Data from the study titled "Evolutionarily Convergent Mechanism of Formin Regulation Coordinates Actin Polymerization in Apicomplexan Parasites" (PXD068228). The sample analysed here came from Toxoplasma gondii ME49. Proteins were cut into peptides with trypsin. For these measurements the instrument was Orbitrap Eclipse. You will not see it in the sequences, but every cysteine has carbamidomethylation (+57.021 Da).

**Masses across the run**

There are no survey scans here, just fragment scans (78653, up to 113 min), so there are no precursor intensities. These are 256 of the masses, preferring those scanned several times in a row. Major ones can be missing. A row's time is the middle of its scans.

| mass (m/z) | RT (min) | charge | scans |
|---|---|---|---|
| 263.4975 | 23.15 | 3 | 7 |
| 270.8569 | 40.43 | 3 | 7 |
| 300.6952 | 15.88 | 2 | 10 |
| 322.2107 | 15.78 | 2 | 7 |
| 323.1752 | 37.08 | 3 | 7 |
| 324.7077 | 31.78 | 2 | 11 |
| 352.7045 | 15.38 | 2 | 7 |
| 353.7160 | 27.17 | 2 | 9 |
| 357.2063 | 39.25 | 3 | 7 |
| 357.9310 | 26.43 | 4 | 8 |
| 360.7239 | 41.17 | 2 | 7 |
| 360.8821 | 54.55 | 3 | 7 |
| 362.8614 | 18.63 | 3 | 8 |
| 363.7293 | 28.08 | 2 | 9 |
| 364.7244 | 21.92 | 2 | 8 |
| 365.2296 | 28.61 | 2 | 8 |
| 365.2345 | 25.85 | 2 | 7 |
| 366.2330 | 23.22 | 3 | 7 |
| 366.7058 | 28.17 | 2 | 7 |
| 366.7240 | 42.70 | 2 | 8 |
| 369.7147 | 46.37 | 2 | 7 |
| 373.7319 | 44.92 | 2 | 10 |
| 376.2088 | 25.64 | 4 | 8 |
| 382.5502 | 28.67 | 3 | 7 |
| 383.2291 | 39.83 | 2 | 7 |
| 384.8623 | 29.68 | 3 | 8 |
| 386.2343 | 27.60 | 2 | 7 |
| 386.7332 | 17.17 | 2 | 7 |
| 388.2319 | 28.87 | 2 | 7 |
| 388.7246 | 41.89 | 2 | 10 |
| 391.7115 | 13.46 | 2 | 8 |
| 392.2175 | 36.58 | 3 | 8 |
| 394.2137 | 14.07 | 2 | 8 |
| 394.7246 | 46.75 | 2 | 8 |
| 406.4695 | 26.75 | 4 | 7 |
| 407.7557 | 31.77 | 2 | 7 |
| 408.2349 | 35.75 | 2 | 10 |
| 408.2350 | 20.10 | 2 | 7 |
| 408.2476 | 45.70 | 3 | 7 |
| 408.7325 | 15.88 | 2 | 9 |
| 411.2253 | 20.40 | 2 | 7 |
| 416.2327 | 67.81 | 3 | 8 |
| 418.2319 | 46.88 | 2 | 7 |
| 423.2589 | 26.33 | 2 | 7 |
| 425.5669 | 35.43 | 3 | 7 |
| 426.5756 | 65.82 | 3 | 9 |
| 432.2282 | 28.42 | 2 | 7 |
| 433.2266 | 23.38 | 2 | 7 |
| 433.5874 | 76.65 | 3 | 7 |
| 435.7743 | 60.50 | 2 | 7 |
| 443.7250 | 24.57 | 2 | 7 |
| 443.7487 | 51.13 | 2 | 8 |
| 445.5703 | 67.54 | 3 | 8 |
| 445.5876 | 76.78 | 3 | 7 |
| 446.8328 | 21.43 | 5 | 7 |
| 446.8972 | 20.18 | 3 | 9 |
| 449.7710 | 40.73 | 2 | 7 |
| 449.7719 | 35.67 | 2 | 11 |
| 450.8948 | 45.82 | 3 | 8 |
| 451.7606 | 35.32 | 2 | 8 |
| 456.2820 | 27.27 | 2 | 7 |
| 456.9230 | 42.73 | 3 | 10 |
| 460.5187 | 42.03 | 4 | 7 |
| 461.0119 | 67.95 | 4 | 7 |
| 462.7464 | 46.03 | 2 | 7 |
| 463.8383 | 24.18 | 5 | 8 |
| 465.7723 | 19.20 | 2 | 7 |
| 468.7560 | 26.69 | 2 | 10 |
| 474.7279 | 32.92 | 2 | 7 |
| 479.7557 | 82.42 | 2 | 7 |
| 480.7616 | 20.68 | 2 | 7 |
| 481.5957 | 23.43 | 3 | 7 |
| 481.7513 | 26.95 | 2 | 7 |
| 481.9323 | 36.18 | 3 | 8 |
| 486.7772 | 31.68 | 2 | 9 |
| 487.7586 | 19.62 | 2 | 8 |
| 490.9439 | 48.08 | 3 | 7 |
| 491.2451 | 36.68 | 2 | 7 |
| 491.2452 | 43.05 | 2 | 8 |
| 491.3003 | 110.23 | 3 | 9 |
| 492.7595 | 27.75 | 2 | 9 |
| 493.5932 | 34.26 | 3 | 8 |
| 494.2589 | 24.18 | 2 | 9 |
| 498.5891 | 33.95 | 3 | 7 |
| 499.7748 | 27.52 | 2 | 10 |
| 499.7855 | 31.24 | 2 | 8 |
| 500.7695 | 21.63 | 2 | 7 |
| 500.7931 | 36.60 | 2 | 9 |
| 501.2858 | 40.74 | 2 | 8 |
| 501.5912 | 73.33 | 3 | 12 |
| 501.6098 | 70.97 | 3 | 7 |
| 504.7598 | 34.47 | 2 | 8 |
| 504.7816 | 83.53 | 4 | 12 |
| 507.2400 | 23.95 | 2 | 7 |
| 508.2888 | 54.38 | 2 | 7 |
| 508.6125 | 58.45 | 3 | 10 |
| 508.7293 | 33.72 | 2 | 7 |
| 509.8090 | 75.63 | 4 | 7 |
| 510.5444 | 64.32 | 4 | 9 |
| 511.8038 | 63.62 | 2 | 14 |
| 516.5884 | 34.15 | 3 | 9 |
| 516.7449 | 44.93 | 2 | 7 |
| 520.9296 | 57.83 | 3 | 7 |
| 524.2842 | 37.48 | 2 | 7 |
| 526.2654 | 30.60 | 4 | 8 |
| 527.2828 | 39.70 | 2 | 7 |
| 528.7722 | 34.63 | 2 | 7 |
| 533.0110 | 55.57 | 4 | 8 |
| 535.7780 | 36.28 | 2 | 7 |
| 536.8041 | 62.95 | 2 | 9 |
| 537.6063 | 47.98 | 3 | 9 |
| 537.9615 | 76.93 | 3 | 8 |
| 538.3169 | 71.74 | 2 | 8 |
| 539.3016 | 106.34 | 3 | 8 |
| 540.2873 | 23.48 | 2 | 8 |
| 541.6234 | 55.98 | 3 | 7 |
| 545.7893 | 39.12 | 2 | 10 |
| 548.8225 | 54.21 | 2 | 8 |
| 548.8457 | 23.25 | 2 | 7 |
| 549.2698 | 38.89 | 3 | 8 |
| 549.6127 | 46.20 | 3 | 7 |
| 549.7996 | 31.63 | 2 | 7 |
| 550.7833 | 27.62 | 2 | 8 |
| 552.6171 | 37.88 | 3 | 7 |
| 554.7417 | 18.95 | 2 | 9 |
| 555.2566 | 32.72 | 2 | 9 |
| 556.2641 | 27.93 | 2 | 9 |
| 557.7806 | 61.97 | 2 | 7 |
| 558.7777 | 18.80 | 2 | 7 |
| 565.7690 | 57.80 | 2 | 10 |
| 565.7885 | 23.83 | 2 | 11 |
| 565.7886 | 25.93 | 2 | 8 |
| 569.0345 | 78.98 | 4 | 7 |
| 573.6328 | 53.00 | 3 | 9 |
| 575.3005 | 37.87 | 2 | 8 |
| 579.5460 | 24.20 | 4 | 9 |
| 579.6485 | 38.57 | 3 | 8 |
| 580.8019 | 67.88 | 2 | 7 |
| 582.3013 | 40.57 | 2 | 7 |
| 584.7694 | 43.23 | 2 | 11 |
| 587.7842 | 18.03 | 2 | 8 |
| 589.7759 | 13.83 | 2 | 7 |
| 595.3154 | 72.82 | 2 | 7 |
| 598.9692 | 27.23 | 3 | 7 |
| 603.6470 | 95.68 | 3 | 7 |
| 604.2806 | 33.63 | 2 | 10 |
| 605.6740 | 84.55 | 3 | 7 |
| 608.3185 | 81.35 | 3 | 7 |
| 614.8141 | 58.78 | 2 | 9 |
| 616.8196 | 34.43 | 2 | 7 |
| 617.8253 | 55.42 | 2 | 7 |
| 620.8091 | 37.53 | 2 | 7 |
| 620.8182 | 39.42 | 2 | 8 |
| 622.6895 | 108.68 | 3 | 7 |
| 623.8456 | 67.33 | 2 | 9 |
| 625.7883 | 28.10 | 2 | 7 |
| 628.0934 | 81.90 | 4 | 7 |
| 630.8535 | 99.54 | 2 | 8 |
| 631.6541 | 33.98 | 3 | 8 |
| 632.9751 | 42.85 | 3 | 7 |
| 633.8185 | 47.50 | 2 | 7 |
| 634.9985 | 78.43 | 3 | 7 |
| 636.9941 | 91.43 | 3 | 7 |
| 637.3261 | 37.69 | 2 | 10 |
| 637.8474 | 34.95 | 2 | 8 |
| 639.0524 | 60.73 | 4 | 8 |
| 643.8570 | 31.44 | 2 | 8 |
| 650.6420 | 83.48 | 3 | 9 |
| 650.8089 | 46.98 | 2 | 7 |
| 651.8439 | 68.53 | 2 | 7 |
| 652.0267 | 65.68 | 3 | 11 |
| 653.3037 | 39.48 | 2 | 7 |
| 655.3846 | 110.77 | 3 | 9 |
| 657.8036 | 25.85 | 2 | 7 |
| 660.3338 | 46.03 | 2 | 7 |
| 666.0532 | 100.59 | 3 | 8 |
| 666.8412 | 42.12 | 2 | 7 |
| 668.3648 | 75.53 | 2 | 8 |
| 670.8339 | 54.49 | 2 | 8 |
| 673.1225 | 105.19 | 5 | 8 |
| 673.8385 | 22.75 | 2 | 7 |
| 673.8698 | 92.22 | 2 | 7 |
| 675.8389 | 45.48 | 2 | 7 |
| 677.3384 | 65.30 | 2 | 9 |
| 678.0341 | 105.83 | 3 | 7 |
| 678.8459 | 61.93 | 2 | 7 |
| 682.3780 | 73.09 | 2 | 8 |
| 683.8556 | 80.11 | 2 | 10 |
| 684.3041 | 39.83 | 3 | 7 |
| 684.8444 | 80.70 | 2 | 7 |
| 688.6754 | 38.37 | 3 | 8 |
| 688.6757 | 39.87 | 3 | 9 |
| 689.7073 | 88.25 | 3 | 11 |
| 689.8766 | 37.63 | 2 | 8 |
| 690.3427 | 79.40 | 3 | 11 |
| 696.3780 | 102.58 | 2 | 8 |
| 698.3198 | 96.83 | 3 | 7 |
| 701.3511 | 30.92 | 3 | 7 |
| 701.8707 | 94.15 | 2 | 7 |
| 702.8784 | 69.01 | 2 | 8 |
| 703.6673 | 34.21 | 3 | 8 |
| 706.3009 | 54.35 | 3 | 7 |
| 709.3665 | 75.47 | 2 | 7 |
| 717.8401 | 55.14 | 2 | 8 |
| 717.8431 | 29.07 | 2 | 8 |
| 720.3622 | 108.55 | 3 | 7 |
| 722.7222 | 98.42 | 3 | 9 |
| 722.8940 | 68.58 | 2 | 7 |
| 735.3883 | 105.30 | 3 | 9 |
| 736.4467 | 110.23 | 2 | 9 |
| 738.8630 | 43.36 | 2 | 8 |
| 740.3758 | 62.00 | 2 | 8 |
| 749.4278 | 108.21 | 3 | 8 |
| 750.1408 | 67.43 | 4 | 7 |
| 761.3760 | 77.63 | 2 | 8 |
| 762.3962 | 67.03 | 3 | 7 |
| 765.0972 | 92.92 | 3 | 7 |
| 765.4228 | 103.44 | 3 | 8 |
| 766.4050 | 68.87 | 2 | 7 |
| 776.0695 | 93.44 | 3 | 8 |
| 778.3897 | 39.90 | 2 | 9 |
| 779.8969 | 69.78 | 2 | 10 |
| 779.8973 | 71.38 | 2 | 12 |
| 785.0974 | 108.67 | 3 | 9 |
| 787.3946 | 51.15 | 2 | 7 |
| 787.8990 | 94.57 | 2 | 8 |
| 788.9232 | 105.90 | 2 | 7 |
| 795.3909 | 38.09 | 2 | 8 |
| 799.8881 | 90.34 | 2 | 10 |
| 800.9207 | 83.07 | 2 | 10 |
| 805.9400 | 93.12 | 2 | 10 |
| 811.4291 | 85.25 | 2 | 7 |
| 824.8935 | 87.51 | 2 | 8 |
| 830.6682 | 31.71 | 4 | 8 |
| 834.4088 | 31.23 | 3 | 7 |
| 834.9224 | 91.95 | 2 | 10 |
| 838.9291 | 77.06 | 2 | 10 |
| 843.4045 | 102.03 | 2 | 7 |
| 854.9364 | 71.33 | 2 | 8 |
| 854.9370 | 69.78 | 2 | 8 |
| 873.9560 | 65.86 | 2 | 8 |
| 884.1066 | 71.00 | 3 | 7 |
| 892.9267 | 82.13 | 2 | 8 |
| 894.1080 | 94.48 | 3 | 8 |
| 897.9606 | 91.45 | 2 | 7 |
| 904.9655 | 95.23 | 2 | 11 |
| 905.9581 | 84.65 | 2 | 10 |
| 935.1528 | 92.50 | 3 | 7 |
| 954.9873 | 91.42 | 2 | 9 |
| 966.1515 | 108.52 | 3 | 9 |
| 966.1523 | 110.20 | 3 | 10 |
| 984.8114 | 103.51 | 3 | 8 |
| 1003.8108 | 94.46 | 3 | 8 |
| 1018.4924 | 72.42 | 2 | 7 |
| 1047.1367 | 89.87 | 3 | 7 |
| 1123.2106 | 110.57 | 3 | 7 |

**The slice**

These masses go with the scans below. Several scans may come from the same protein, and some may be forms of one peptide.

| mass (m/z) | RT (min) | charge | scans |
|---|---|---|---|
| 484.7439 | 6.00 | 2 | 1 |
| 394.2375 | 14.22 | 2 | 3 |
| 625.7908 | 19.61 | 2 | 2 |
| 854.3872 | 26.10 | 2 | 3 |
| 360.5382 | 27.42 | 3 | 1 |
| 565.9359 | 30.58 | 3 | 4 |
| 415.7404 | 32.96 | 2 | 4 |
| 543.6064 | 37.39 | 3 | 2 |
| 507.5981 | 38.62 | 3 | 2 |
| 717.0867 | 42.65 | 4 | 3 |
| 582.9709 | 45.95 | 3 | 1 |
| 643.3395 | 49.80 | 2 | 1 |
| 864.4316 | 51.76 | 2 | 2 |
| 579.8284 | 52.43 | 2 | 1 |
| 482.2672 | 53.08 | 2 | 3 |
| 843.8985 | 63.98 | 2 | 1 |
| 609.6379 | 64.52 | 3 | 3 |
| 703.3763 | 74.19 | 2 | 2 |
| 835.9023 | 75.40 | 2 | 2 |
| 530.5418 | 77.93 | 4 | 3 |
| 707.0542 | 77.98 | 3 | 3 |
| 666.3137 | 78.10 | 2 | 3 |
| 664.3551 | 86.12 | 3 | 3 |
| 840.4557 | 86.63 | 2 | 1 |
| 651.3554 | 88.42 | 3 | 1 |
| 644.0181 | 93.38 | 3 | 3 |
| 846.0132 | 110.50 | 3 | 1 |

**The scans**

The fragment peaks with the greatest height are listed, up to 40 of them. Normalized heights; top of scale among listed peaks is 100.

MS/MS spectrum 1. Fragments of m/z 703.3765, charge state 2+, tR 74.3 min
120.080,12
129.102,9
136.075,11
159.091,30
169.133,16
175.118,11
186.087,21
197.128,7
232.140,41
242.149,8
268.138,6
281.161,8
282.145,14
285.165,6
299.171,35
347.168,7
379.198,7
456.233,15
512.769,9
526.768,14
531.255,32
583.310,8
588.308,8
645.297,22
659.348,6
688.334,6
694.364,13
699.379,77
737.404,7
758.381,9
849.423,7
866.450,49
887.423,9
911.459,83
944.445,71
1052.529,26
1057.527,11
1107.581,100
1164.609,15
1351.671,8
Fragment ions:
175.12  y1 +R
232.14  y2 +G
699.38  y6
911.46  y8 +PD
456.23  y8²⁺
1107.58  y10 +PV
186.09  b2 +QG
299.17  b3 +L
281.16  b3-H2O
282.15  b3-NH3
379.20  b4-NH3
694.36  prec-H2O²⁺
169.13  PV-CO internal
197.13  PV internal
242.15  LQ internal
Best candidate: QGLPVPDPLQEGR (confident)

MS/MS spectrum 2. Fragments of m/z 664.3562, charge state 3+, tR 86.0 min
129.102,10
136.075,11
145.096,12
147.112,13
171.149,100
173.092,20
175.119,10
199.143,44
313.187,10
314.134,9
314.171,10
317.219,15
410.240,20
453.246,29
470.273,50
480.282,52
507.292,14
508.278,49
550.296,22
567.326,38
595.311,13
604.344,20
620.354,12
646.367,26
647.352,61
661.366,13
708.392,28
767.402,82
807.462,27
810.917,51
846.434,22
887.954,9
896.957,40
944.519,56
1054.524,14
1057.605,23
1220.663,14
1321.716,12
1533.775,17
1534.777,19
Fragment ions:
147.11  y1 +K
317.22  y3 +GL
480.28  y4 +Y
595.31  y5 +D
708.39  y6 +I
807.46  y7 +V
944.52  y8 +H
1057.61  y9 +L
1220.66  y10 +Y
1321.72  y11 +T
661.37  y11²⁺
767.40  y13²⁺ +PD
810.92  y14²⁺ +S
846.43  y15²⁺ +A
896.96  y16²⁺ +T
199.14  b2 +VV
129.10  y1-H2O
887.95  y16-H2O²⁺
171.15  a2
145.10  TA-CO internal
173.09  TA internal
314.13  PDT internal
136.08  imm. Y
Best candidate: VVTASPDTYLHVIDYGLK (confident)

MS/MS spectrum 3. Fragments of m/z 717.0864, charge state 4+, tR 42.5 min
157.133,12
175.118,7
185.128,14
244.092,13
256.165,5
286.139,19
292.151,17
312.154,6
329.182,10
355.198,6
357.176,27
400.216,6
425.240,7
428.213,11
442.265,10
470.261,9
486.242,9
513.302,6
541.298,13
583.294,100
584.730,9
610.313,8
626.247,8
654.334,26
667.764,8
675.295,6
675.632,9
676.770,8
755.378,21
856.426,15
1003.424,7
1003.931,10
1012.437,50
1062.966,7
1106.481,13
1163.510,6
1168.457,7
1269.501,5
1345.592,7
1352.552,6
Fragment ions:
175.12  y1 +R
486.24  y4 +SSH
583.29  y5 +P
292.15  y5²⁺
654.33  y6 +A
755.38  y7 +T
856.43  y8 +T
1345.59  y13
1012.44  y20²⁺
675.30  y20³⁺
1062.97  y21²⁺ +T
1106.48  y22²⁺ +S
286.14  b3 +IGD
357.18  b4 +A
470.26  b5 +L
541.30  b6 +A
1003.42  y20-H2O²⁺
1003.93  y20-NH3²⁺
329.18  a4
442.27  a5
513.30  a6
157.13  AL-CO internal
185.13  AL internal
244.09  GDA internal
256.17  ALA internal
675.63  y20³⁺+i
Best candidate: IGDALALSTPGNSDHAGSSEETTAPSSHR (confident)

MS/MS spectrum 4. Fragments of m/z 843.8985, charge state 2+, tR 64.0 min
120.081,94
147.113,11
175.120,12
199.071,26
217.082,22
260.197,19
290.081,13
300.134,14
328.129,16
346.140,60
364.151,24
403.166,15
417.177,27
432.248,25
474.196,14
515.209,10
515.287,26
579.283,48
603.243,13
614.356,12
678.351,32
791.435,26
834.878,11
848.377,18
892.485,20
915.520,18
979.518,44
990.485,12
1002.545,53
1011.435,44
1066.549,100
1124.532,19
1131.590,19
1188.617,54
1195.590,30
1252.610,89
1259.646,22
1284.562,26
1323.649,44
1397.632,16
Fragment ions:
147.11  y1 +K
260.20  y2 +I
432.25  y4 +GD
579.28  y5 +M[+15.9949]
678.35  y6 +V
791.44  y7 +L
892.49  y8 +T
979.52  y9 +S
1066.55  y10 +S
1195.59  y11 +E
1252.61  y12 +G
1323.65  y13 +A
217.08  b2 +ES
364.15  b3 +F
515.29  y5-CH4SO
614.36  y6-CH4SO
915.52  y9-CH4SO
1002.55  y10-CH4SO
1131.59  y11-CH4SO
1188.62  y12-CH4SO
1259.65  y13-CH4SO
199.07  b2-H2O
346.14  b3-H2O
417.18  b4-H2O
474.20  b5-H2O
603.24  b6-H2O
120.08  imm. F
Best candidate: ESFAGESSTLVM[+15.9949]GDIK (confident)

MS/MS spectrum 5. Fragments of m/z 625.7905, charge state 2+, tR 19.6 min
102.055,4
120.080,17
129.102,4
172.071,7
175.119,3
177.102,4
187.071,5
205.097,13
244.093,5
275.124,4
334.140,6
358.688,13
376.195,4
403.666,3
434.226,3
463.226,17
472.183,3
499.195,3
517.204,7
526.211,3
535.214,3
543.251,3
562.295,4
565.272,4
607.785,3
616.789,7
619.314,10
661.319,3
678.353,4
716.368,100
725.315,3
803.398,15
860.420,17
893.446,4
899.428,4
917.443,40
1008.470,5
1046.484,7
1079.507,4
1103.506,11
Fragment ions:
175.12  y1 +R
376.20  y4 +SGG
463.23  y5 +S
562.30  y6 +V
619.31  y7 +G
716.37  y8 +P
358.69  y8²⁺
803.40  y9 +S
860.42  y10 +G
917.44  y11 +G
1046.48  y12 +E
1103.51  y13 +G
205.10  b2 +FG
334.14  b3 +E
535.21  b6 +GGS
899.43  y11-H2O
543.25  y13-H2O²⁺
517.20  b6-H2O
177.10  a2
616.79  prec-H2O²⁺
187.07  GE internal
244.09  GEG internal
102.06  imm. E
120.08  imm. F
Best candidate: FGEGGSPGVSSGGR (confident)

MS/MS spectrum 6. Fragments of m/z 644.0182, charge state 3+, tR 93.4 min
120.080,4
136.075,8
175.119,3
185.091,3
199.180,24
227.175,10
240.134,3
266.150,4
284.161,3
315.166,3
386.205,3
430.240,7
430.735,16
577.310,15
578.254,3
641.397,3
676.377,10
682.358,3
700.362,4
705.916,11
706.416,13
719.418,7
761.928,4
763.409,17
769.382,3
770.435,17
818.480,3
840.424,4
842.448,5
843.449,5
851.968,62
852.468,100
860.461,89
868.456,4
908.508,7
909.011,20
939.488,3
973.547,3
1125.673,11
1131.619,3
Fragment ions:
175.12  y1 +R
430.24  y4 +SAP
577.31  y5 +F
676.38  y6 +V
763.41  y7 +S
860.46  y8 +P
430.74  y8²⁺
973.55  y9 +I
1131.62  y11 +SA
315.17  b4
700.36  b8
842.45  y8-H2O
868.46  b10-H2O
939.49  b11-H2O
266.15  PSV-H2O internal
284.16  PSV internal
386.21  NSLA internal
120.08  imm. F
843.45  y8-H2O+i
Best candidate: GASVNSLAVSAIPSVFSAPR (confident)

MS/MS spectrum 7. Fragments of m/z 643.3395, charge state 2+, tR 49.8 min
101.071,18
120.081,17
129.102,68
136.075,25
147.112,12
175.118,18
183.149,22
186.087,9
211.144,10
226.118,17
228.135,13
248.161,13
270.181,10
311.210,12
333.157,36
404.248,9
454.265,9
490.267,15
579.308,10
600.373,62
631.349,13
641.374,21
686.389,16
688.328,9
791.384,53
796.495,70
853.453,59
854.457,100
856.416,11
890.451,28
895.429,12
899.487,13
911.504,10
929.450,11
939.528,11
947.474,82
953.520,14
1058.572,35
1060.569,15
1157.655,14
Fragment ions:
175.12  y1 +R
631.35  y6
791.38  y7 +C
890.45  y8 +V
947.47  y9 +G
1060.57  y10 +L
579.31  y11²⁺ +P
226.12  b3 +AGP
929.45  y9-H2O
101.07  a2
270.18  LGV internal
Best candidate: AGPLGVCGLSAQR (confident)

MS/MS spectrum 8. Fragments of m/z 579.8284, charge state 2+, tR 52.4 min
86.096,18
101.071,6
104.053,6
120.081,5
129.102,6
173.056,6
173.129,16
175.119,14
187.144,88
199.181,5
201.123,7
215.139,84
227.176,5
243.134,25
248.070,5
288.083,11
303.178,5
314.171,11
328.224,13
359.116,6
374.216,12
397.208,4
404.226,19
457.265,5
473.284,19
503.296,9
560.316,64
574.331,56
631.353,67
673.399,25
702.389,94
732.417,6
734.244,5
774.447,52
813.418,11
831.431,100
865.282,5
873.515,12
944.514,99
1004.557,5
Fragment ions:
175.12  y1 +R
303.18  y3 +AG
404.23  y4 +T
503.30  y5 +V
560.32  y6 +G
631.35  y7 +A
702.39  y8 +A
831.43  y9 +E
944.51  y10 +L
215.14  b2 +TL
328.22  b3 +L
457.27  b4 +E
813.42  y9-H2O
187.14  a2
173.13  VT-CO internal
199.18  LL-CO internal
201.12  VT internal
227.18  LL internal
243.13  LE internal
314.17  LEA internal
86.10  imm. L/I
Best candidate: TLLEAAGVTAGR (confident)
Probably co-isolated: GDDAQSCMVTVTVQAR, 3+, precursor 579.94. Ions: b2 173.06, b3 288.08, y3 374.22, y4 473.28, y5 574.33, y6 673.40, b7 734.24, y7 774.45, b8 865.28, y8 873.52, y9 1004.56

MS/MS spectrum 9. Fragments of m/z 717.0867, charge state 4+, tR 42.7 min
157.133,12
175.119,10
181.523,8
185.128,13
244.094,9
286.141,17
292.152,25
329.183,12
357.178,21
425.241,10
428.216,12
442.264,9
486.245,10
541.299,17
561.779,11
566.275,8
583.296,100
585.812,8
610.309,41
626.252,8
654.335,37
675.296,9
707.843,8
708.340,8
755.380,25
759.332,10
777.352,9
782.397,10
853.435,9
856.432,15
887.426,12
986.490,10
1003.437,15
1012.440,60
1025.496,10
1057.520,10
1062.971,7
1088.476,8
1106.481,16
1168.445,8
Same precursor as scan 3 and at about the same time. Recurring here: scan 3's y5²⁺, y6, y7, y8, y20²⁺, y20³⁺, y21²⁺ and y22²⁺.
Fragment ions:
175.12  y1 +R
486.25  y4 +SSH
583.30  y5 +P
292.15  y5²⁺
654.34  y6 +A
755.38  y7 +T
856.43  y8 +T
777.35  y15²⁺
1012.44  y20²⁺
675.30  y20³⁺
1062.97  y21²⁺ +T
1106.48  y22²⁺ +S
286.14  b3 +IGD
357.18  b4 +A
541.30  b6 +LA
566.28  y5-NH3
1003.44  y20-H2O²⁺
329.18  a4
157.13  AL-CO internal
185.13  AL internal
244.09  GDA internal
Best candidate: IGDALALSTPGNSDHAGSSEETTAPSSHR (probable)

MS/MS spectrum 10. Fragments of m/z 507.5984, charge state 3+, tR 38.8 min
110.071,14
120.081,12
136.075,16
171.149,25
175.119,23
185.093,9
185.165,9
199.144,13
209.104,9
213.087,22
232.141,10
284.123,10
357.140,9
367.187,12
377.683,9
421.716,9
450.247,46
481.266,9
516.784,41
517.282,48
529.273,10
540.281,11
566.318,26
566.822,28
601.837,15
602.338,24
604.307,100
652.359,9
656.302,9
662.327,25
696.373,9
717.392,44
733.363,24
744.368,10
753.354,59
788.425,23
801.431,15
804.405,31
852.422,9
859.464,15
Fragment ions:
175.12  y1 +R
604.31  y5
717.39  y6 +I
788.43  y7 +A
859.46  y8 +A
209.10  b2 +HA
450.25  b4 +LQ
662.33  b6 +PD
733.36  b7 +A
367.19  b7²⁺
804.41  b8 +A
185.09  PD-CO internal
213.09  PD internal
284.12  PDA internal
110.07  imm. H
Best candidate: HALQPDAAISNVER (confident)

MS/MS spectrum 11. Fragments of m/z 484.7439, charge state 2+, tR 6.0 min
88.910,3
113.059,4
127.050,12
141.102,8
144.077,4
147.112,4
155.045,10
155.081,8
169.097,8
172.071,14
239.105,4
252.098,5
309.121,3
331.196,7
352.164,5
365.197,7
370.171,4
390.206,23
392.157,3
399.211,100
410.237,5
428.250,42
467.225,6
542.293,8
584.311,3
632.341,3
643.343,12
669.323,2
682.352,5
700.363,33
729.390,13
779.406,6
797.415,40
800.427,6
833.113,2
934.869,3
Fragment ions:
147.11  y1 +K
331.20  y3 +PS
428.25  y4 +P
542.29  y5 +N
643.34  y6 +T
700.36  y7 +G
797.42  y8 +P
399.21  y8²⁺
172.07  b2 +GN
410.24  y4-H2O
682.35  y7-H2O
779.41  y8-H2O
390.21  y8-H2O²⁺
155.05  b2-NH3
252.10  b3-NH3
309.12  b4-NH3
144.08  a2
155.08  PG internal
370.17  NPGT internal
467.23  PGTNP internal
Best candidate: GNPGTNPPSK (confident)

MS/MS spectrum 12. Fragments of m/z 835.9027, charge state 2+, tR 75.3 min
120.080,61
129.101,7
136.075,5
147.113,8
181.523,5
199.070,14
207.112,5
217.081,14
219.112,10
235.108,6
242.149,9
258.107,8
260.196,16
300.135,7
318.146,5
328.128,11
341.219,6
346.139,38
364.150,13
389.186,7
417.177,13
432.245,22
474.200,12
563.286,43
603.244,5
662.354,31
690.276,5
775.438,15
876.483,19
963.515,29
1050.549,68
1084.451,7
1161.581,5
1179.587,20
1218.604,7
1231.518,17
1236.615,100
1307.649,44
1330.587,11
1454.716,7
Compared with scan 4, this peptide measures about 15.99 Da lighter. Recurring here: that scan's b2, b3, y1, y2 and y4. Moved by the same mass: that scan's y5 to 563.29, y6 to 662.35, y7 to 775.44, y8 to 876.48, y9 to 963.52.
Fragment ions:
147.11  y1 +K
260.20  y2 +I
432.25  y4 +GD
563.29  y5 +M
662.35  y6 +V
775.44  y7 +L
876.48  y8 +T
963.52  y9 +S
1050.55  y10 +S
1179.59  y11 +E
1236.62  y12 +G
1307.65  y13 +A
1454.72  y14 +F
217.08  b2 +ES
364.15  b3 +F
129.10  y1-H2O
1161.58  y11-H2O
1218.60  y12-H2O
199.07  b2-H2O
346.14  b3-H2O
417.18  b4-H2O
474.20  b5-H2O
603.24  b6-H2O
690.28  b7-H2O
207.11  SF-CO internal
219.11  FA internal
235.11  SF internal
258.11  AGE internal
120.08  imm. F
Best candidate: ESFAGESSTLVMGDIK (confident)

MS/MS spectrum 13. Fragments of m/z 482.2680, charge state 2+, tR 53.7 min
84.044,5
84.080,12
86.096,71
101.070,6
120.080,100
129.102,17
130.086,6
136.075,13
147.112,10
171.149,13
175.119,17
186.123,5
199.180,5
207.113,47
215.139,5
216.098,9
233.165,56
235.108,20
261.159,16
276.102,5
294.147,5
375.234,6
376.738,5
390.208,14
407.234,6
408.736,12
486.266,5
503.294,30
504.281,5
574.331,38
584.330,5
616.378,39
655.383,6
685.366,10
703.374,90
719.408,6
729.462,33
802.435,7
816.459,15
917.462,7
Fragment ions:
175.12  y1 +R
503.29  y4 +LTN
703.37  y6 +EA
816.46  y7 +L
408.74  y7²⁺
261.16  b2 +FL
390.21  b3 +E
574.33  b5 +AL
486.27  y4-NH3
685.37  y6-H2O
233.17  a2
215.14  LT internal
216.10  TN internal
84.04  imm. E-H2O
86.10  imm. L/I
120.08  imm. F
Best candidate: FLEALTNR (confident)

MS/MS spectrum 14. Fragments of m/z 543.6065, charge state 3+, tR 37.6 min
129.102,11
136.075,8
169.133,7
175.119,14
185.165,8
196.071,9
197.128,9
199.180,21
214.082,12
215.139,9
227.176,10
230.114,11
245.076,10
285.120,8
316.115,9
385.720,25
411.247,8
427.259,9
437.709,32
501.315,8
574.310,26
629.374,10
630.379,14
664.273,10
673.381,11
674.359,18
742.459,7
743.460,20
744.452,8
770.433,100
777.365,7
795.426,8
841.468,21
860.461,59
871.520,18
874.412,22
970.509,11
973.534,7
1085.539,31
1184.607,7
Fragment ions:
175.12  y1 +R
411.25  y3 +VH
574.31  y4 +Y
673.38  y5 +V
770.43  y6 +P
385.72  y6²⁺
841.47  y7 +A
970.51  y8 +E
1085.54  y9 +D
1184.61  y10 +V
214.08  b3-H2O
285.12  b4-H2O
169.13  PV-CO internal
197.13  PV internal
230.11  SAA internal
245.08  DE internal
316.12  DEA internal
136.08  imm. Y
Best candidate: GSSAAAVDEAPVYVHR (confident)

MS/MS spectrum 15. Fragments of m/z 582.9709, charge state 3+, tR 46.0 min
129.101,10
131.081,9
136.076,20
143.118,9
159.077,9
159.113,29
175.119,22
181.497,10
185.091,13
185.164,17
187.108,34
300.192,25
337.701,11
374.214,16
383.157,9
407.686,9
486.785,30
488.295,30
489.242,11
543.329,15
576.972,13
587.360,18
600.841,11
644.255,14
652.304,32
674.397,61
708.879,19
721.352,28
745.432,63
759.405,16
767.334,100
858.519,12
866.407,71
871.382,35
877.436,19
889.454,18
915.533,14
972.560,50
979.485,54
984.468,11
Fragment ions:
175.12  y1 +R
488.30  y4 +ANK
587.36  y5 +V
674.40  y6 +S
337.70  y6²⁺
745.43  y7 +A
858.52  y8 +L
915.53  y9 +G
972.56  y10 +G
486.79  y10²⁺
543.33  y11²⁺ +I
600.84  y12²⁺ +D
708.88  y14²⁺ +SE
759.41  y15²⁺ +T
644.26  b6-H2O
871.38  b9-H2O
984.47  b10-H2O
576.97  prec-H2O³⁺
131.08  AS-CO internal
159.08  AS internal
Best candidate: QTTSEDIGGLASVANKR (confident)
Probably co-isolated: SVLVDYDAAGR, 2+, precursor 583.30. Ions: b2 187.11, b3 300.19, y4 374.21, y5 489.24, y6 652.30, y7 767.33, y8 866.41, y9 979.49

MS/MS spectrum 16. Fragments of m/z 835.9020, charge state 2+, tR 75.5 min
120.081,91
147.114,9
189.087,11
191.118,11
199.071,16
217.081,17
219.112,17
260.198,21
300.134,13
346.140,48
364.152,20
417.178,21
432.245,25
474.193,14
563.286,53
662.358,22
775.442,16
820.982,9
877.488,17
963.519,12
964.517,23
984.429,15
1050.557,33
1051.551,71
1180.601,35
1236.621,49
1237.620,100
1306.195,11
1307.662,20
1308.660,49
Same precursor as scan 12 and at about the same time. Shared peaks include scan 12's y4, y5, y6, y7, y9, y10, y12 and y13.
Fragment ions:
147.11  y1 +K
260.20  y2 +I
432.25  y4 +GD
563.29  y5 +M
662.36  y6 +V
775.44  y7 +L
963.52  y9 +ST
1050.56  y10 +S
1236.62  y12 +GE
1307.66  y13 +A
217.08  b2 +ES
364.15  b3 +F
199.07  b2-H2O
346.14  b3-H2O
417.18  b4-H2O
189.09  a2
191.12  FA-CO internal
219.11  FA internal
120.08  imm. F
Best candidate: ESFAGESSTLVMGDIK (confident)

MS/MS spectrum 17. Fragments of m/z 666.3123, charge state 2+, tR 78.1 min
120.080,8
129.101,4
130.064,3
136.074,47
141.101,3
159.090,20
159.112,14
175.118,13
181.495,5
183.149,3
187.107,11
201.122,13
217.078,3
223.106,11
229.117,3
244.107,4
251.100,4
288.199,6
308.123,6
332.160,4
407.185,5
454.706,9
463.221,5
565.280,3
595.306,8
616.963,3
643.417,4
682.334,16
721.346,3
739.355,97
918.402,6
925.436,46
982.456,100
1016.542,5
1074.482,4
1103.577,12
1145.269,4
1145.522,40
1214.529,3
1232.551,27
Fragment ions:
175.12  y1 +R
288.20  y2 +L
595.31  y4 +CF
682.33  y5 +S
739.36  y6 +G
925.44  y7 +W
463.22  y7²⁺
982.46  y8 +G
1145.52  y9 +Y
1232.55  y10 +S
187.11  b2 +VS
721.35  y6-H2O
454.71  y7-NH3²⁺
1214.53  y10-H2O
332.16  b3-H2O
159.11  a2
223.11  SY-CO internal
244.11  GW internal
251.10  SY internal
308.12  SYG internal
120.08  imm. F
136.07  imm. Y
159.09  imm. W
Best candidate: VSYGWGSCFLR (confident)

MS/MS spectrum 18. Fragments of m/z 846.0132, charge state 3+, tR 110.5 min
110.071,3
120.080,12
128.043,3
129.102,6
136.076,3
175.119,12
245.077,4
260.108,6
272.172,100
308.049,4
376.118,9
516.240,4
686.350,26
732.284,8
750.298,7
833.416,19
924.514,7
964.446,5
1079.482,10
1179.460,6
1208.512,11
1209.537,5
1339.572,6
Fragment ions:
175.12  y1 +R
272.17  y2 +P
516.24  y4 +ED
686.35  y6 +GL
833.42  y7 +F
964.45  y8 +M
1079.48  y9 +D
1208.51  y10 +E
1339.57  y11 +M
750.30  b6
732.28  b6-H2O
1179.46  b10-H2O
245.08  DE internal
260.11  MQ internal
376.12  MED internal
120.08  imm. F
Best candidate: QFDETEMQSTMEDMFGLEDPR (confident)

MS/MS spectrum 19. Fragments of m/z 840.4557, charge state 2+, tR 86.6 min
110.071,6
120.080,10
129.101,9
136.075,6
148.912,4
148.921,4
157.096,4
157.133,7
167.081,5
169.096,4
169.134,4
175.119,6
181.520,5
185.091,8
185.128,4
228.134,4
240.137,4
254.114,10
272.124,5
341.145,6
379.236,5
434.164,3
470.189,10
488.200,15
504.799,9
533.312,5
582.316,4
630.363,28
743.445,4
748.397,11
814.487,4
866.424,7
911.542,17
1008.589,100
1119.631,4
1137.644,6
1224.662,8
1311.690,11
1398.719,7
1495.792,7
Fragment ions:
533.31  y4
630.36  y5 +P
743.45  y6 +L
814.49  y7 +A
911.54  y8 +P
1008.59  y9 +P
504.80  y9²⁺
1137.64  y10 +E
1224.66  y11 +S
1311.69  y12 +S
1398.72  y13 +S
1495.79  y14 +P
748.40  y14²⁺
185.13  b2 +AL
866.42  b9
129.10  y1-H2O
1119.63  y10-H2O
157.13  a2
157.10  PS-CO internal
167.08  PS-H2O internal
169.10  PA internal
185.09  PS internal
254.11  PSS-H2O internal
272.12  PSS internal
379.24  PPAL internal
488.20  PSSSE internal
Best candidate: ALPSSSEPPALPSWLK (confident)

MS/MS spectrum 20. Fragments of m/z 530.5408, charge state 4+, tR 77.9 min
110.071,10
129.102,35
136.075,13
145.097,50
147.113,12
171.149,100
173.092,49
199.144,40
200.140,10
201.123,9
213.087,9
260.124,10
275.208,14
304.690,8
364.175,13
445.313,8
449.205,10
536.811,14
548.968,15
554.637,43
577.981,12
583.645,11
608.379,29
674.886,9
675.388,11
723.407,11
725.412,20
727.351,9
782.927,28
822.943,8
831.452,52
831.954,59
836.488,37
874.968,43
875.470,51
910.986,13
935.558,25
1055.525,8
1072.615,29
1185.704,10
Relative to scan 2, this peptide measures about 128.09 Da heavier. Shared peaks include that scan's b2 and y1. Shifted by that mass: that scan's y3 to 445.31 (y4 here), y4 to 608.38 (y5 here), y5 to 723.41 (y6 here), y6 to 836.49 (y7 here), y7 to 935.56 (y8 here).
Fragment ions:
147.11  y1 +K
275.21  y2 +K
445.31  y4 +GL
608.38  y5 +Y
304.69  y5²⁺
723.41  y6 +D
836.49  y7 +I
935.56  y8 +V
1072.62  y9 +H
536.81  y9²⁺
1185.70  y10 +L
674.89  y11²⁺ +Y
725.41  y12²⁺ +T
782.93  y13²⁺ +D
831.45  y14²⁺ +P
554.64  y14³⁺
874.97  y15²⁺ +S
583.65  y15³⁺
199.14  b2 +VV
129.10  y1-H2O
822.94  y14-NH3²⁺
171.15  a2
145.10  TA-CO internal
173.09  TA internal
201.12  VT internal
213.09  PD internal
260.12  TAS internal
449.21  IDYG internal
110.07  imm. H
136.08  imm. Y
675.39  y11²⁺+i
831.95  y14²⁺+i
875.47  y15²⁺+i
Best candidate: VVTASPDTYLHVIDYGLKK (confident)

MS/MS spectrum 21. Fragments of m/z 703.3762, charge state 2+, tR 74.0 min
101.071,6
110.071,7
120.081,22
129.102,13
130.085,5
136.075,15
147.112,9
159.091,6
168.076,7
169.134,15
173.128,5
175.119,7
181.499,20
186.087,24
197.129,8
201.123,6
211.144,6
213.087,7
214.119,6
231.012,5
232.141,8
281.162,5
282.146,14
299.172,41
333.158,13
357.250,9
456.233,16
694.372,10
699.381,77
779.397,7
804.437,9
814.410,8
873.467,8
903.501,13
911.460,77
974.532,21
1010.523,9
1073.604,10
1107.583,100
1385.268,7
The same precursor as scan 1 and at about the same time. The peaks in common include that scan's b2, b3, y1, y2, y6, y8, y8²⁺ and y10.
Fragment ions:
175.12  y1 +R
232.14  y2 +G
699.38  y6
814.41  y7 +D
911.46  y8 +P
456.23  y8²⁺
1010.52  y9 +V
1107.58  y10 +P
186.09  b2 +QG
299.17  b3 +L
168.08  b2-H2O
281.16  b3-H2O
282.15  b3-NH3
101.07  a1
694.37  prec-H2O²⁺
169.13  PV-CO internal
197.13  PV internal
211.14  LP internal
213.09  PD internal
Best candidate: QGLPVPDPLQEGR (confident)

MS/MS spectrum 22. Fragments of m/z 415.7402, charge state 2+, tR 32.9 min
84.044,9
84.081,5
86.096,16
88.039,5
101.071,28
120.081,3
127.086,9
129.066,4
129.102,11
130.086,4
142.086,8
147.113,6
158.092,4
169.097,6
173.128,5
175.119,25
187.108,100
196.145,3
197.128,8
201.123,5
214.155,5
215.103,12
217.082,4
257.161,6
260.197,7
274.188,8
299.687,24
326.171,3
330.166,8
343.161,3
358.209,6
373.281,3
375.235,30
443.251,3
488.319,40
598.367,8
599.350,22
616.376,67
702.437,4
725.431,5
Fragment ions:
175.12  y1 +R
274.19  y2 +V
375.24  y3 +T
488.32  y4 +L
616.38  y5 +Q
215.10  b2 +DV
343.16  b3 +Q
158.09  y1-NH3
257.16  y2-NH3
358.21  y3-NH3
598.37  y5-H2O
599.35  y5-NH3
299.69  y5-H2O²⁺
88.04  a1
187.11  a2
173.13  TV-CO internal
201.12  TV internal
84.04  imm. Q-NH3
86.10  imm. L/I
101.07  imm. Q
Best candidate: DVQLTVR (confident)

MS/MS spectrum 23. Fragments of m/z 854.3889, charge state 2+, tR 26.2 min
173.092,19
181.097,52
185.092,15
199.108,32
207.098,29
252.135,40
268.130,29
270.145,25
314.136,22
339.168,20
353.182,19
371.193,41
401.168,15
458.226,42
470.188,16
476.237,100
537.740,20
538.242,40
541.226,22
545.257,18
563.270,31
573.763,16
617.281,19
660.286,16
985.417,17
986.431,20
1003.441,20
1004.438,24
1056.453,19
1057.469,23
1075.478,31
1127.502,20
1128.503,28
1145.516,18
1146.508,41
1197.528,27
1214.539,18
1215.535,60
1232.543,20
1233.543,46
Fragment ions:
207.10  y2 +TS
476.24  y5 +PTA
563.27  y6 +S
185.09  b2 +SP
314.14  b3 +E
401.17  b4 +S
660.29  b7 +SAT
1003.44  b12
1145.52  b14 +AA
1232.54  b15 +S
458.23  y5-H2O
545.26  y6-H2O
470.19  b5-H2O
541.23  b6-H2O
985.42  b12-H2O
1056.45  b13-H2O
1127.50  b14-H2O
1214.54  b15-H2O
173.09  AT internal
181.10  PT-H2O internal
199.11  PT internal
252.14  PTA-H2O internal
270.15  PTA internal
371.19  PTAT internal
1004.44  b12+i
Best candidate: SPESSATGGTGAAASPTATS (probable)

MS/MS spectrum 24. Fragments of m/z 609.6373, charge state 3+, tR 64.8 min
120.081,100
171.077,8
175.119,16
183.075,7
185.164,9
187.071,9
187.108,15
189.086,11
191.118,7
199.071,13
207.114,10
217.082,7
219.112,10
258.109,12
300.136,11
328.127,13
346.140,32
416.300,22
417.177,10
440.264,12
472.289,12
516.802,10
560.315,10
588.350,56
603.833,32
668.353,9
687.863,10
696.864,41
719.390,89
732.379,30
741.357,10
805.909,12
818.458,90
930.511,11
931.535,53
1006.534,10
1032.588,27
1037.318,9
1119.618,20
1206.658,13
Compared with scan 12, this peptide measures about 156.10 Da heavier. Shared peaks include scan 12's b2. Moved by the same mass: that scan's y2 to 416.30 (y3 here), y4 to 588.35 (y5 here), y5 to 719.39 (y6 here), y6 to 818.46 (y7 here), y7 to 931.54 (y8 here).
Fragment ions:
175.12  y1 +R
416.30  y3 +IK
588.35  y5 +GD
719.39  y6 +M
818.46  y7 +V
931.54  y8 +L
1032.59  y9 +T
516.80  y9²⁺
1119.62  y10 +S
560.32  y10²⁺
1206.66  y11 +S
603.83  y11²⁺
668.35  y12²⁺ +E
696.86  y13²⁺ +G
732.38  y14²⁺ +A
805.91  y15²⁺ +F
217.08  b2 +ES
687.86  y13-H2O²⁺
199.07  b2-H2O
346.14  b3-H2O
417.18  b4-H2O
189.09  a2
187.07  GE internal
191.12  FA-CO internal
219.11  FA internal
258.11  AGE internal
120.08  imm. F
Best candidate: ESFAGESSTLVMGDIKR (confident)

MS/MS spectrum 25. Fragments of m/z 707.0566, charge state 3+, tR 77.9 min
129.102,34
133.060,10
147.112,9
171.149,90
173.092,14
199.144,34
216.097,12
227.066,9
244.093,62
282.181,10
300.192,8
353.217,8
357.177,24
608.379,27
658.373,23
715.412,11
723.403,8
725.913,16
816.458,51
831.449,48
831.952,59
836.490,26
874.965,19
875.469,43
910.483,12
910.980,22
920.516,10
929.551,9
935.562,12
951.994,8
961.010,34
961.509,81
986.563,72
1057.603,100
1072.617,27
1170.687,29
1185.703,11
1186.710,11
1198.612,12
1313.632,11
The same neutral mass as scan 20, at another charge and at about the same time. The peaks in common include that scan's y5, y6, y7, y8, y9, y10, y14²⁺ and y15²⁺.
Fragment ions:
147.11  y1 +K
608.38  y5
723.40  y6 +D
836.49  y7 +I
935.56  y8 +V
1072.62  y9 +H
1185.70  y10 +L
831.45  y14²⁺
874.97  y15²⁺ +S
910.48  y16²⁺ +A
961.01  y17²⁺ +T
199.14  b2 +VV
300.19  b3 +T
129.10  y1-H2O
951.99  y17-H2O²⁺
282.18  b3-H2O
353.22  b4-H2O
171.15  a2
357.18  TASP internal
831.95  y14²⁺+i
910.98  y16²⁺+i
1186.71  y10+i
Best candidate: VVTASPDTYLHVIDYGLKK (confident)

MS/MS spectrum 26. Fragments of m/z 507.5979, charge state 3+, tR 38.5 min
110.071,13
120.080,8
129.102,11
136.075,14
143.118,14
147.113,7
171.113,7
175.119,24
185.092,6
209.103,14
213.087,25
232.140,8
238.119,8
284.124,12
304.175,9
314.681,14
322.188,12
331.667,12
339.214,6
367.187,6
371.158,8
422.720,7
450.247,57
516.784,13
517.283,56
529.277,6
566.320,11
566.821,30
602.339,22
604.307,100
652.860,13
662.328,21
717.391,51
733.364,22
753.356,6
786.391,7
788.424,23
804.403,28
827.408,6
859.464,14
Same precursor as scan 10 and at about the same time. The peaks in common include that scan's b7, b7²⁺, b8, y1, y5, y6, y7 and y8.
Fragment ions:
175.12  y1 +R
604.31  y5
717.39  y6 +I
788.42  y7 +A
859.46  y8 +A
209.10  b2 +HA
322.19  b3 +L
450.25  b4 +Q
662.33  b6 +PD
331.67  b6²⁺
733.36  b7 +A
367.19  b7²⁺
804.40  b8 +A
304.18  b3-H2O
786.39  b8-H2O
185.09  PD-CO internal
213.09  PD internal
284.12  PDA internal
110.07  imm. H
Best candidate: HALQPDAAISNVER (confident)

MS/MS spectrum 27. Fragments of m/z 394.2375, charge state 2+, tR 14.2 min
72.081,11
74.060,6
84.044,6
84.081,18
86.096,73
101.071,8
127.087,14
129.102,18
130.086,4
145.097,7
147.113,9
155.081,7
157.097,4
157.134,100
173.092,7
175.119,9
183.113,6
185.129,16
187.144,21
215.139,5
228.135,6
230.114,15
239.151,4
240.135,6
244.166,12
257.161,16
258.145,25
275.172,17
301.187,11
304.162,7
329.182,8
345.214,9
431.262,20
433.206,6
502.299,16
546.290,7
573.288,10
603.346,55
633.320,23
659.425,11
Fragment ions:
147.11  y1 +K
275.17  y2 +Q
431.26  y4 +GV
502.30  y5 +A
603.35  y6 +T
185.13  b2 +AI
129.10  y1-H2O
130.09  y1-NH3
257.16  y2-H2O
258.15  y2-NH3
157.13  a2
145.10  TA-CO internal
155.08  TA-H2O internal
157.10  GV internal
173.09  TA internal
187.14  IT-CO internal
215.14  IT internal
228.14  VQ internal
230.11  TAG internal
329.18  TAGV internal
72.08  imm. V
74.06  imm. T
84.04  imm. Q-NH3
84.08  imm. K-NH3
86.10  imm. L/I
101.07  imm. Q
Best candidate: AITAGVQK (confident)

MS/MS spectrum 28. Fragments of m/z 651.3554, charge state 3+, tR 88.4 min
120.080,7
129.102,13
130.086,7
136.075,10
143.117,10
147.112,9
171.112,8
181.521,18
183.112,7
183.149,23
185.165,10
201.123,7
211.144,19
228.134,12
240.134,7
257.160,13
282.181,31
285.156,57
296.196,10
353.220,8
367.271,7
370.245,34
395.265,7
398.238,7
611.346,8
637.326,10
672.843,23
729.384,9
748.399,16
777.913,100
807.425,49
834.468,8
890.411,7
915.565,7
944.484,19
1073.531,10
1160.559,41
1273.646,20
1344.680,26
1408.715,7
Fragment ions:
147.11  y1 +K
807.43  y7
944.48  y8 +H
1073.53  y9 +E
1160.56  y10 +S
1273.65  y11 +L
637.33  y11²⁺
1344.68  y12 +A
672.84  y12²⁺
729.38  y13²⁺ +L
777.91  y14²⁺ +P
228.13  b3 +GGI
285.16  b4 +G
398.24  b5 +I
129.10  y1-H2O
130.09  y1-NH3
257.16  a4
370.25  a5
143.12  GI-CO internal
171.11  GI internal
183.11  LS-H2O internal
183.15  IP-CO internal
201.12  LS internal
211.14  IP internal
282.18  PLA internal
395.27  IPLA internal
120.08  imm. F
Best candidate: GGIGIPLALSEHPSFSLEK (confident)

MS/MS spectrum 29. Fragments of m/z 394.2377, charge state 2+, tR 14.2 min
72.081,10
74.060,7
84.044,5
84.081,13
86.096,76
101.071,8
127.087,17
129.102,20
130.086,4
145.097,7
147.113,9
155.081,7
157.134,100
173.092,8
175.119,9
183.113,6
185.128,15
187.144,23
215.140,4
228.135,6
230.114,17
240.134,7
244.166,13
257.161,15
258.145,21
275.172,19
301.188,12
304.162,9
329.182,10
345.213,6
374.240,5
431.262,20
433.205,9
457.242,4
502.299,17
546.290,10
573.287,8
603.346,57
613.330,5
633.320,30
The same precursor as scan 27 and at about the same time. Recurring here: scan 27's b2, y1, y2, y4, y5 and y6.
Fragment ions:
147.11  y1 +K
275.17  y2 +Q
374.24  y3 +V
431.26  y4 +G
502.30  y5 +A
603.35  y6 +T
185.13  b2 +AI
129.10  y1-H2O
130.09  y1-NH3
257.16  y2-H2O
258.15  y2-NH3
157.13  a2
145.10  TA-CO internal
155.08  TA-H2O internal
173.09  TA internal
187.14  IT-CO internal
215.14  IT internal
228.14  VQ internal
230.11  TAG internal
329.18  TAGV internal
72.08  imm. V
74.06  imm. T
84.04  imm. Q-NH3
84.08  imm. K-NH3
86.10  imm. L/I
101.07  imm. Q
Best candidate: AITAGVQK (confident)

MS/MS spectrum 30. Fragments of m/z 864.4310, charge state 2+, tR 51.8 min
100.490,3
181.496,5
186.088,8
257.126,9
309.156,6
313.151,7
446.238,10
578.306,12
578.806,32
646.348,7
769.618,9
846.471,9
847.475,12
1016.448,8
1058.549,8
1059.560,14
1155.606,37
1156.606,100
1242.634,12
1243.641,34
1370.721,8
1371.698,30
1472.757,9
Fragment ions:
446.24  y4
646.35  y6 +SL
846.47  y8 +SL
1058.55  y10 +PD
1155.61  y11 +P
578.31  y11²⁺
1242.63  y12 +S
186.09  b2 +AN
257.13  b3 +A
313.15  GASP internal
Best candidate: ANATGASPPDSLSLSPSR (probable)

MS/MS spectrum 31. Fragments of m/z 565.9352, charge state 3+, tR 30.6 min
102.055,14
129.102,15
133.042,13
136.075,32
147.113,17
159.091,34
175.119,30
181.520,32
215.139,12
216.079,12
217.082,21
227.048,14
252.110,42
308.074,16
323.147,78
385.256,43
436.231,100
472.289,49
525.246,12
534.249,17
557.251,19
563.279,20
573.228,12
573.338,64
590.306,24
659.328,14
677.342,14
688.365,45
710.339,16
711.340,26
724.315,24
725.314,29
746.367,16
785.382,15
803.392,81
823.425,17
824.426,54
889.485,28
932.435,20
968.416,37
Fragment ions:
175.12  y1 +R
385.26  y3 +PI
472.29  y4 +S
573.34  y5 +T
688.37  y6 +D
803.39  y7 +D
932.44  y8 +E
252.11  b2 +NH
323.15  b3 +A
436.23  b4 +L
590.31  b6 +PG
677.34  b7 +S
785.38  y7-H2O
659.33  b7-H2O
746.37  b8-H2O
217.08  SE internal
102.06  imm. E
Best candidate: NHALPGSSEDDTSPIR (confident)

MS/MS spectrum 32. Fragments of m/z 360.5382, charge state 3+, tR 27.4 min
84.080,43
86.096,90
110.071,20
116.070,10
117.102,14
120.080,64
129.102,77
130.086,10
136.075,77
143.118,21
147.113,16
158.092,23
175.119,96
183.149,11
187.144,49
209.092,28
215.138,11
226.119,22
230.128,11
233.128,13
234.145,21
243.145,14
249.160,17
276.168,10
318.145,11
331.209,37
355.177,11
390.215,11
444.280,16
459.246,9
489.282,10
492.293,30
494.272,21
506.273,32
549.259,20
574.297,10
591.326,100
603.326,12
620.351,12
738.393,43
Fragment ions:
175.12  y1 +R
331.21  y3 +GV
494.27  y4 +Y
591.33  y5 +P
738.39  y6 +F
489.28  b4
158.09  y1-NH3
574.30  y5-NH3
243.15  NK internal
318.15  PYG internal
390.22  NKF internal
84.08  imm. K-NH3
120.08  imm. F
136.08  imm. Y
Best candidate: VNKFPYGVR (confident)

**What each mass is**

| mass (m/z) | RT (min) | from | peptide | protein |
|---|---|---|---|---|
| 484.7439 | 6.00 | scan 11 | GNPGTNPPSK | TGME49_209800 |
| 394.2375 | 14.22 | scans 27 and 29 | AITAGVQK | TGME49_209800 |
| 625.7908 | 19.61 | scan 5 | FGEGGSPGVSSGGR | Uncharacterized protein (S8GF15) |
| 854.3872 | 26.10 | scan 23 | SPESSATGGTGAAASPTATS | TGME49_209800 |
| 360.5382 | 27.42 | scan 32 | VNKFPYGVR | fructose-bisphosphatase (A0A125YRB2) |
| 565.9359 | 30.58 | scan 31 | NHALPGSSEDDTSPIR | Uncharacterized protein (S8GF15) |
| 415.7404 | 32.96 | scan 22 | DVQLTVR | TGME49_209800 |
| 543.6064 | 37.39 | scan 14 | GSSAAAVDEAPVYVHR | Uncharacterized protein (S8GF15) |
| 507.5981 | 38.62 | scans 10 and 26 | HALQPDAAISNVER | Uncharacterized protein (S8GF15) |
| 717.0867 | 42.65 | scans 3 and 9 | IGDALALSTPGNSDHAGSSEETTAPSSHR | Uncharacterized protein (S8GF15) |
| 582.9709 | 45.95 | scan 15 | QTTSEDIGGLASVANKR | fructose-bisphosphatase (A0A125YRB2) |
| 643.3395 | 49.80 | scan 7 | AGPLGVCGLSAQR | Uncharacterized protein (S8GF15) |
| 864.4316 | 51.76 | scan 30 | ANATGASPPDSLSLSPSR | Uncharacterized protein (S8GF15) |
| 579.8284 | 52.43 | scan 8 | TLLEAAGVTAGR | Uncharacterized protein (S8GF15) |
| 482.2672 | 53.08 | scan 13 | FLEALTNR | fructose-bisphosphatase (A0A125YRB2) |
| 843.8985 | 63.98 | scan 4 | ESFAGESSTLVM[+15.9949]GDIK | TGME49_209800 |
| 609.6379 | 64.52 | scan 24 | ESFAGESSTLVMGDIKR | TGME49_209800 |
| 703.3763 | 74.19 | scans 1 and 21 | QGLPVPDPLQEGR | Uncharacterized protein (S8GF15) |
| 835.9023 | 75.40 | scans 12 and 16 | ESFAGESSTLVMGDIK | TGME49_209800 |
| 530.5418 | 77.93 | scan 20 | VVTASPDTYLHVIDYGLKK | TGME49_209800 |
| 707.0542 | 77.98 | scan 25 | VVTASPDTYLHVIDYGLKK | TGME49_209800 |
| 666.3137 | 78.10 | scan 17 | VSYGWGSCFLR | TGME49_209800 |
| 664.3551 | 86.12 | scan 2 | VVTASPDTYLHVIDYGLK | TGME49_209800 |
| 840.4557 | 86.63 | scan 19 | ALPSSSEPPALPSWLK | Uncharacterized protein (S8GF15) |
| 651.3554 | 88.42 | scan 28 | GGIGIPLALSEHPSFSLEK | Uncharacterized protein (S8GF15) |
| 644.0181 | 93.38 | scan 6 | GASVNSLAVSAIPSVFSAPR | TGME49_209800 |
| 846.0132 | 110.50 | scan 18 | QFDETEMQSTMEDMFGLEDPR | TGME49_209800 |

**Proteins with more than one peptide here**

- Scans 1, 3, 5, 7, 8, 9, 10, 14, 19, 21, 26, 28, 30 and 31: 11 peptides of Uncharacterized protein (TGME49_225230, S8GF15). These scans cover residues 61-76, 112-140, 227-240, 280-295, 475-488, 526-559, 575-606, 640-651 and 721-733 of its 744 residues.
- Scans 2, 4, 6, 11, 12, 16, 17, 18, 20, 22, 23, 24, 25, 27 and 29: 11 peptides of Formate-nitrite transporter 1 (TGME49_209800, A0A125YSC7). These scans cover residues 2-20, 62-69, 158-168, 294-313, 317-333, 351-378 and 383-412 of its 412 residues.
- Scans 13, 15 and 32: 3 peptides of fructose-bisphosphatase (TGME49_205380, A0A125YRB2). These scans cover residues 93-117 and 247-255 of its 388 residues.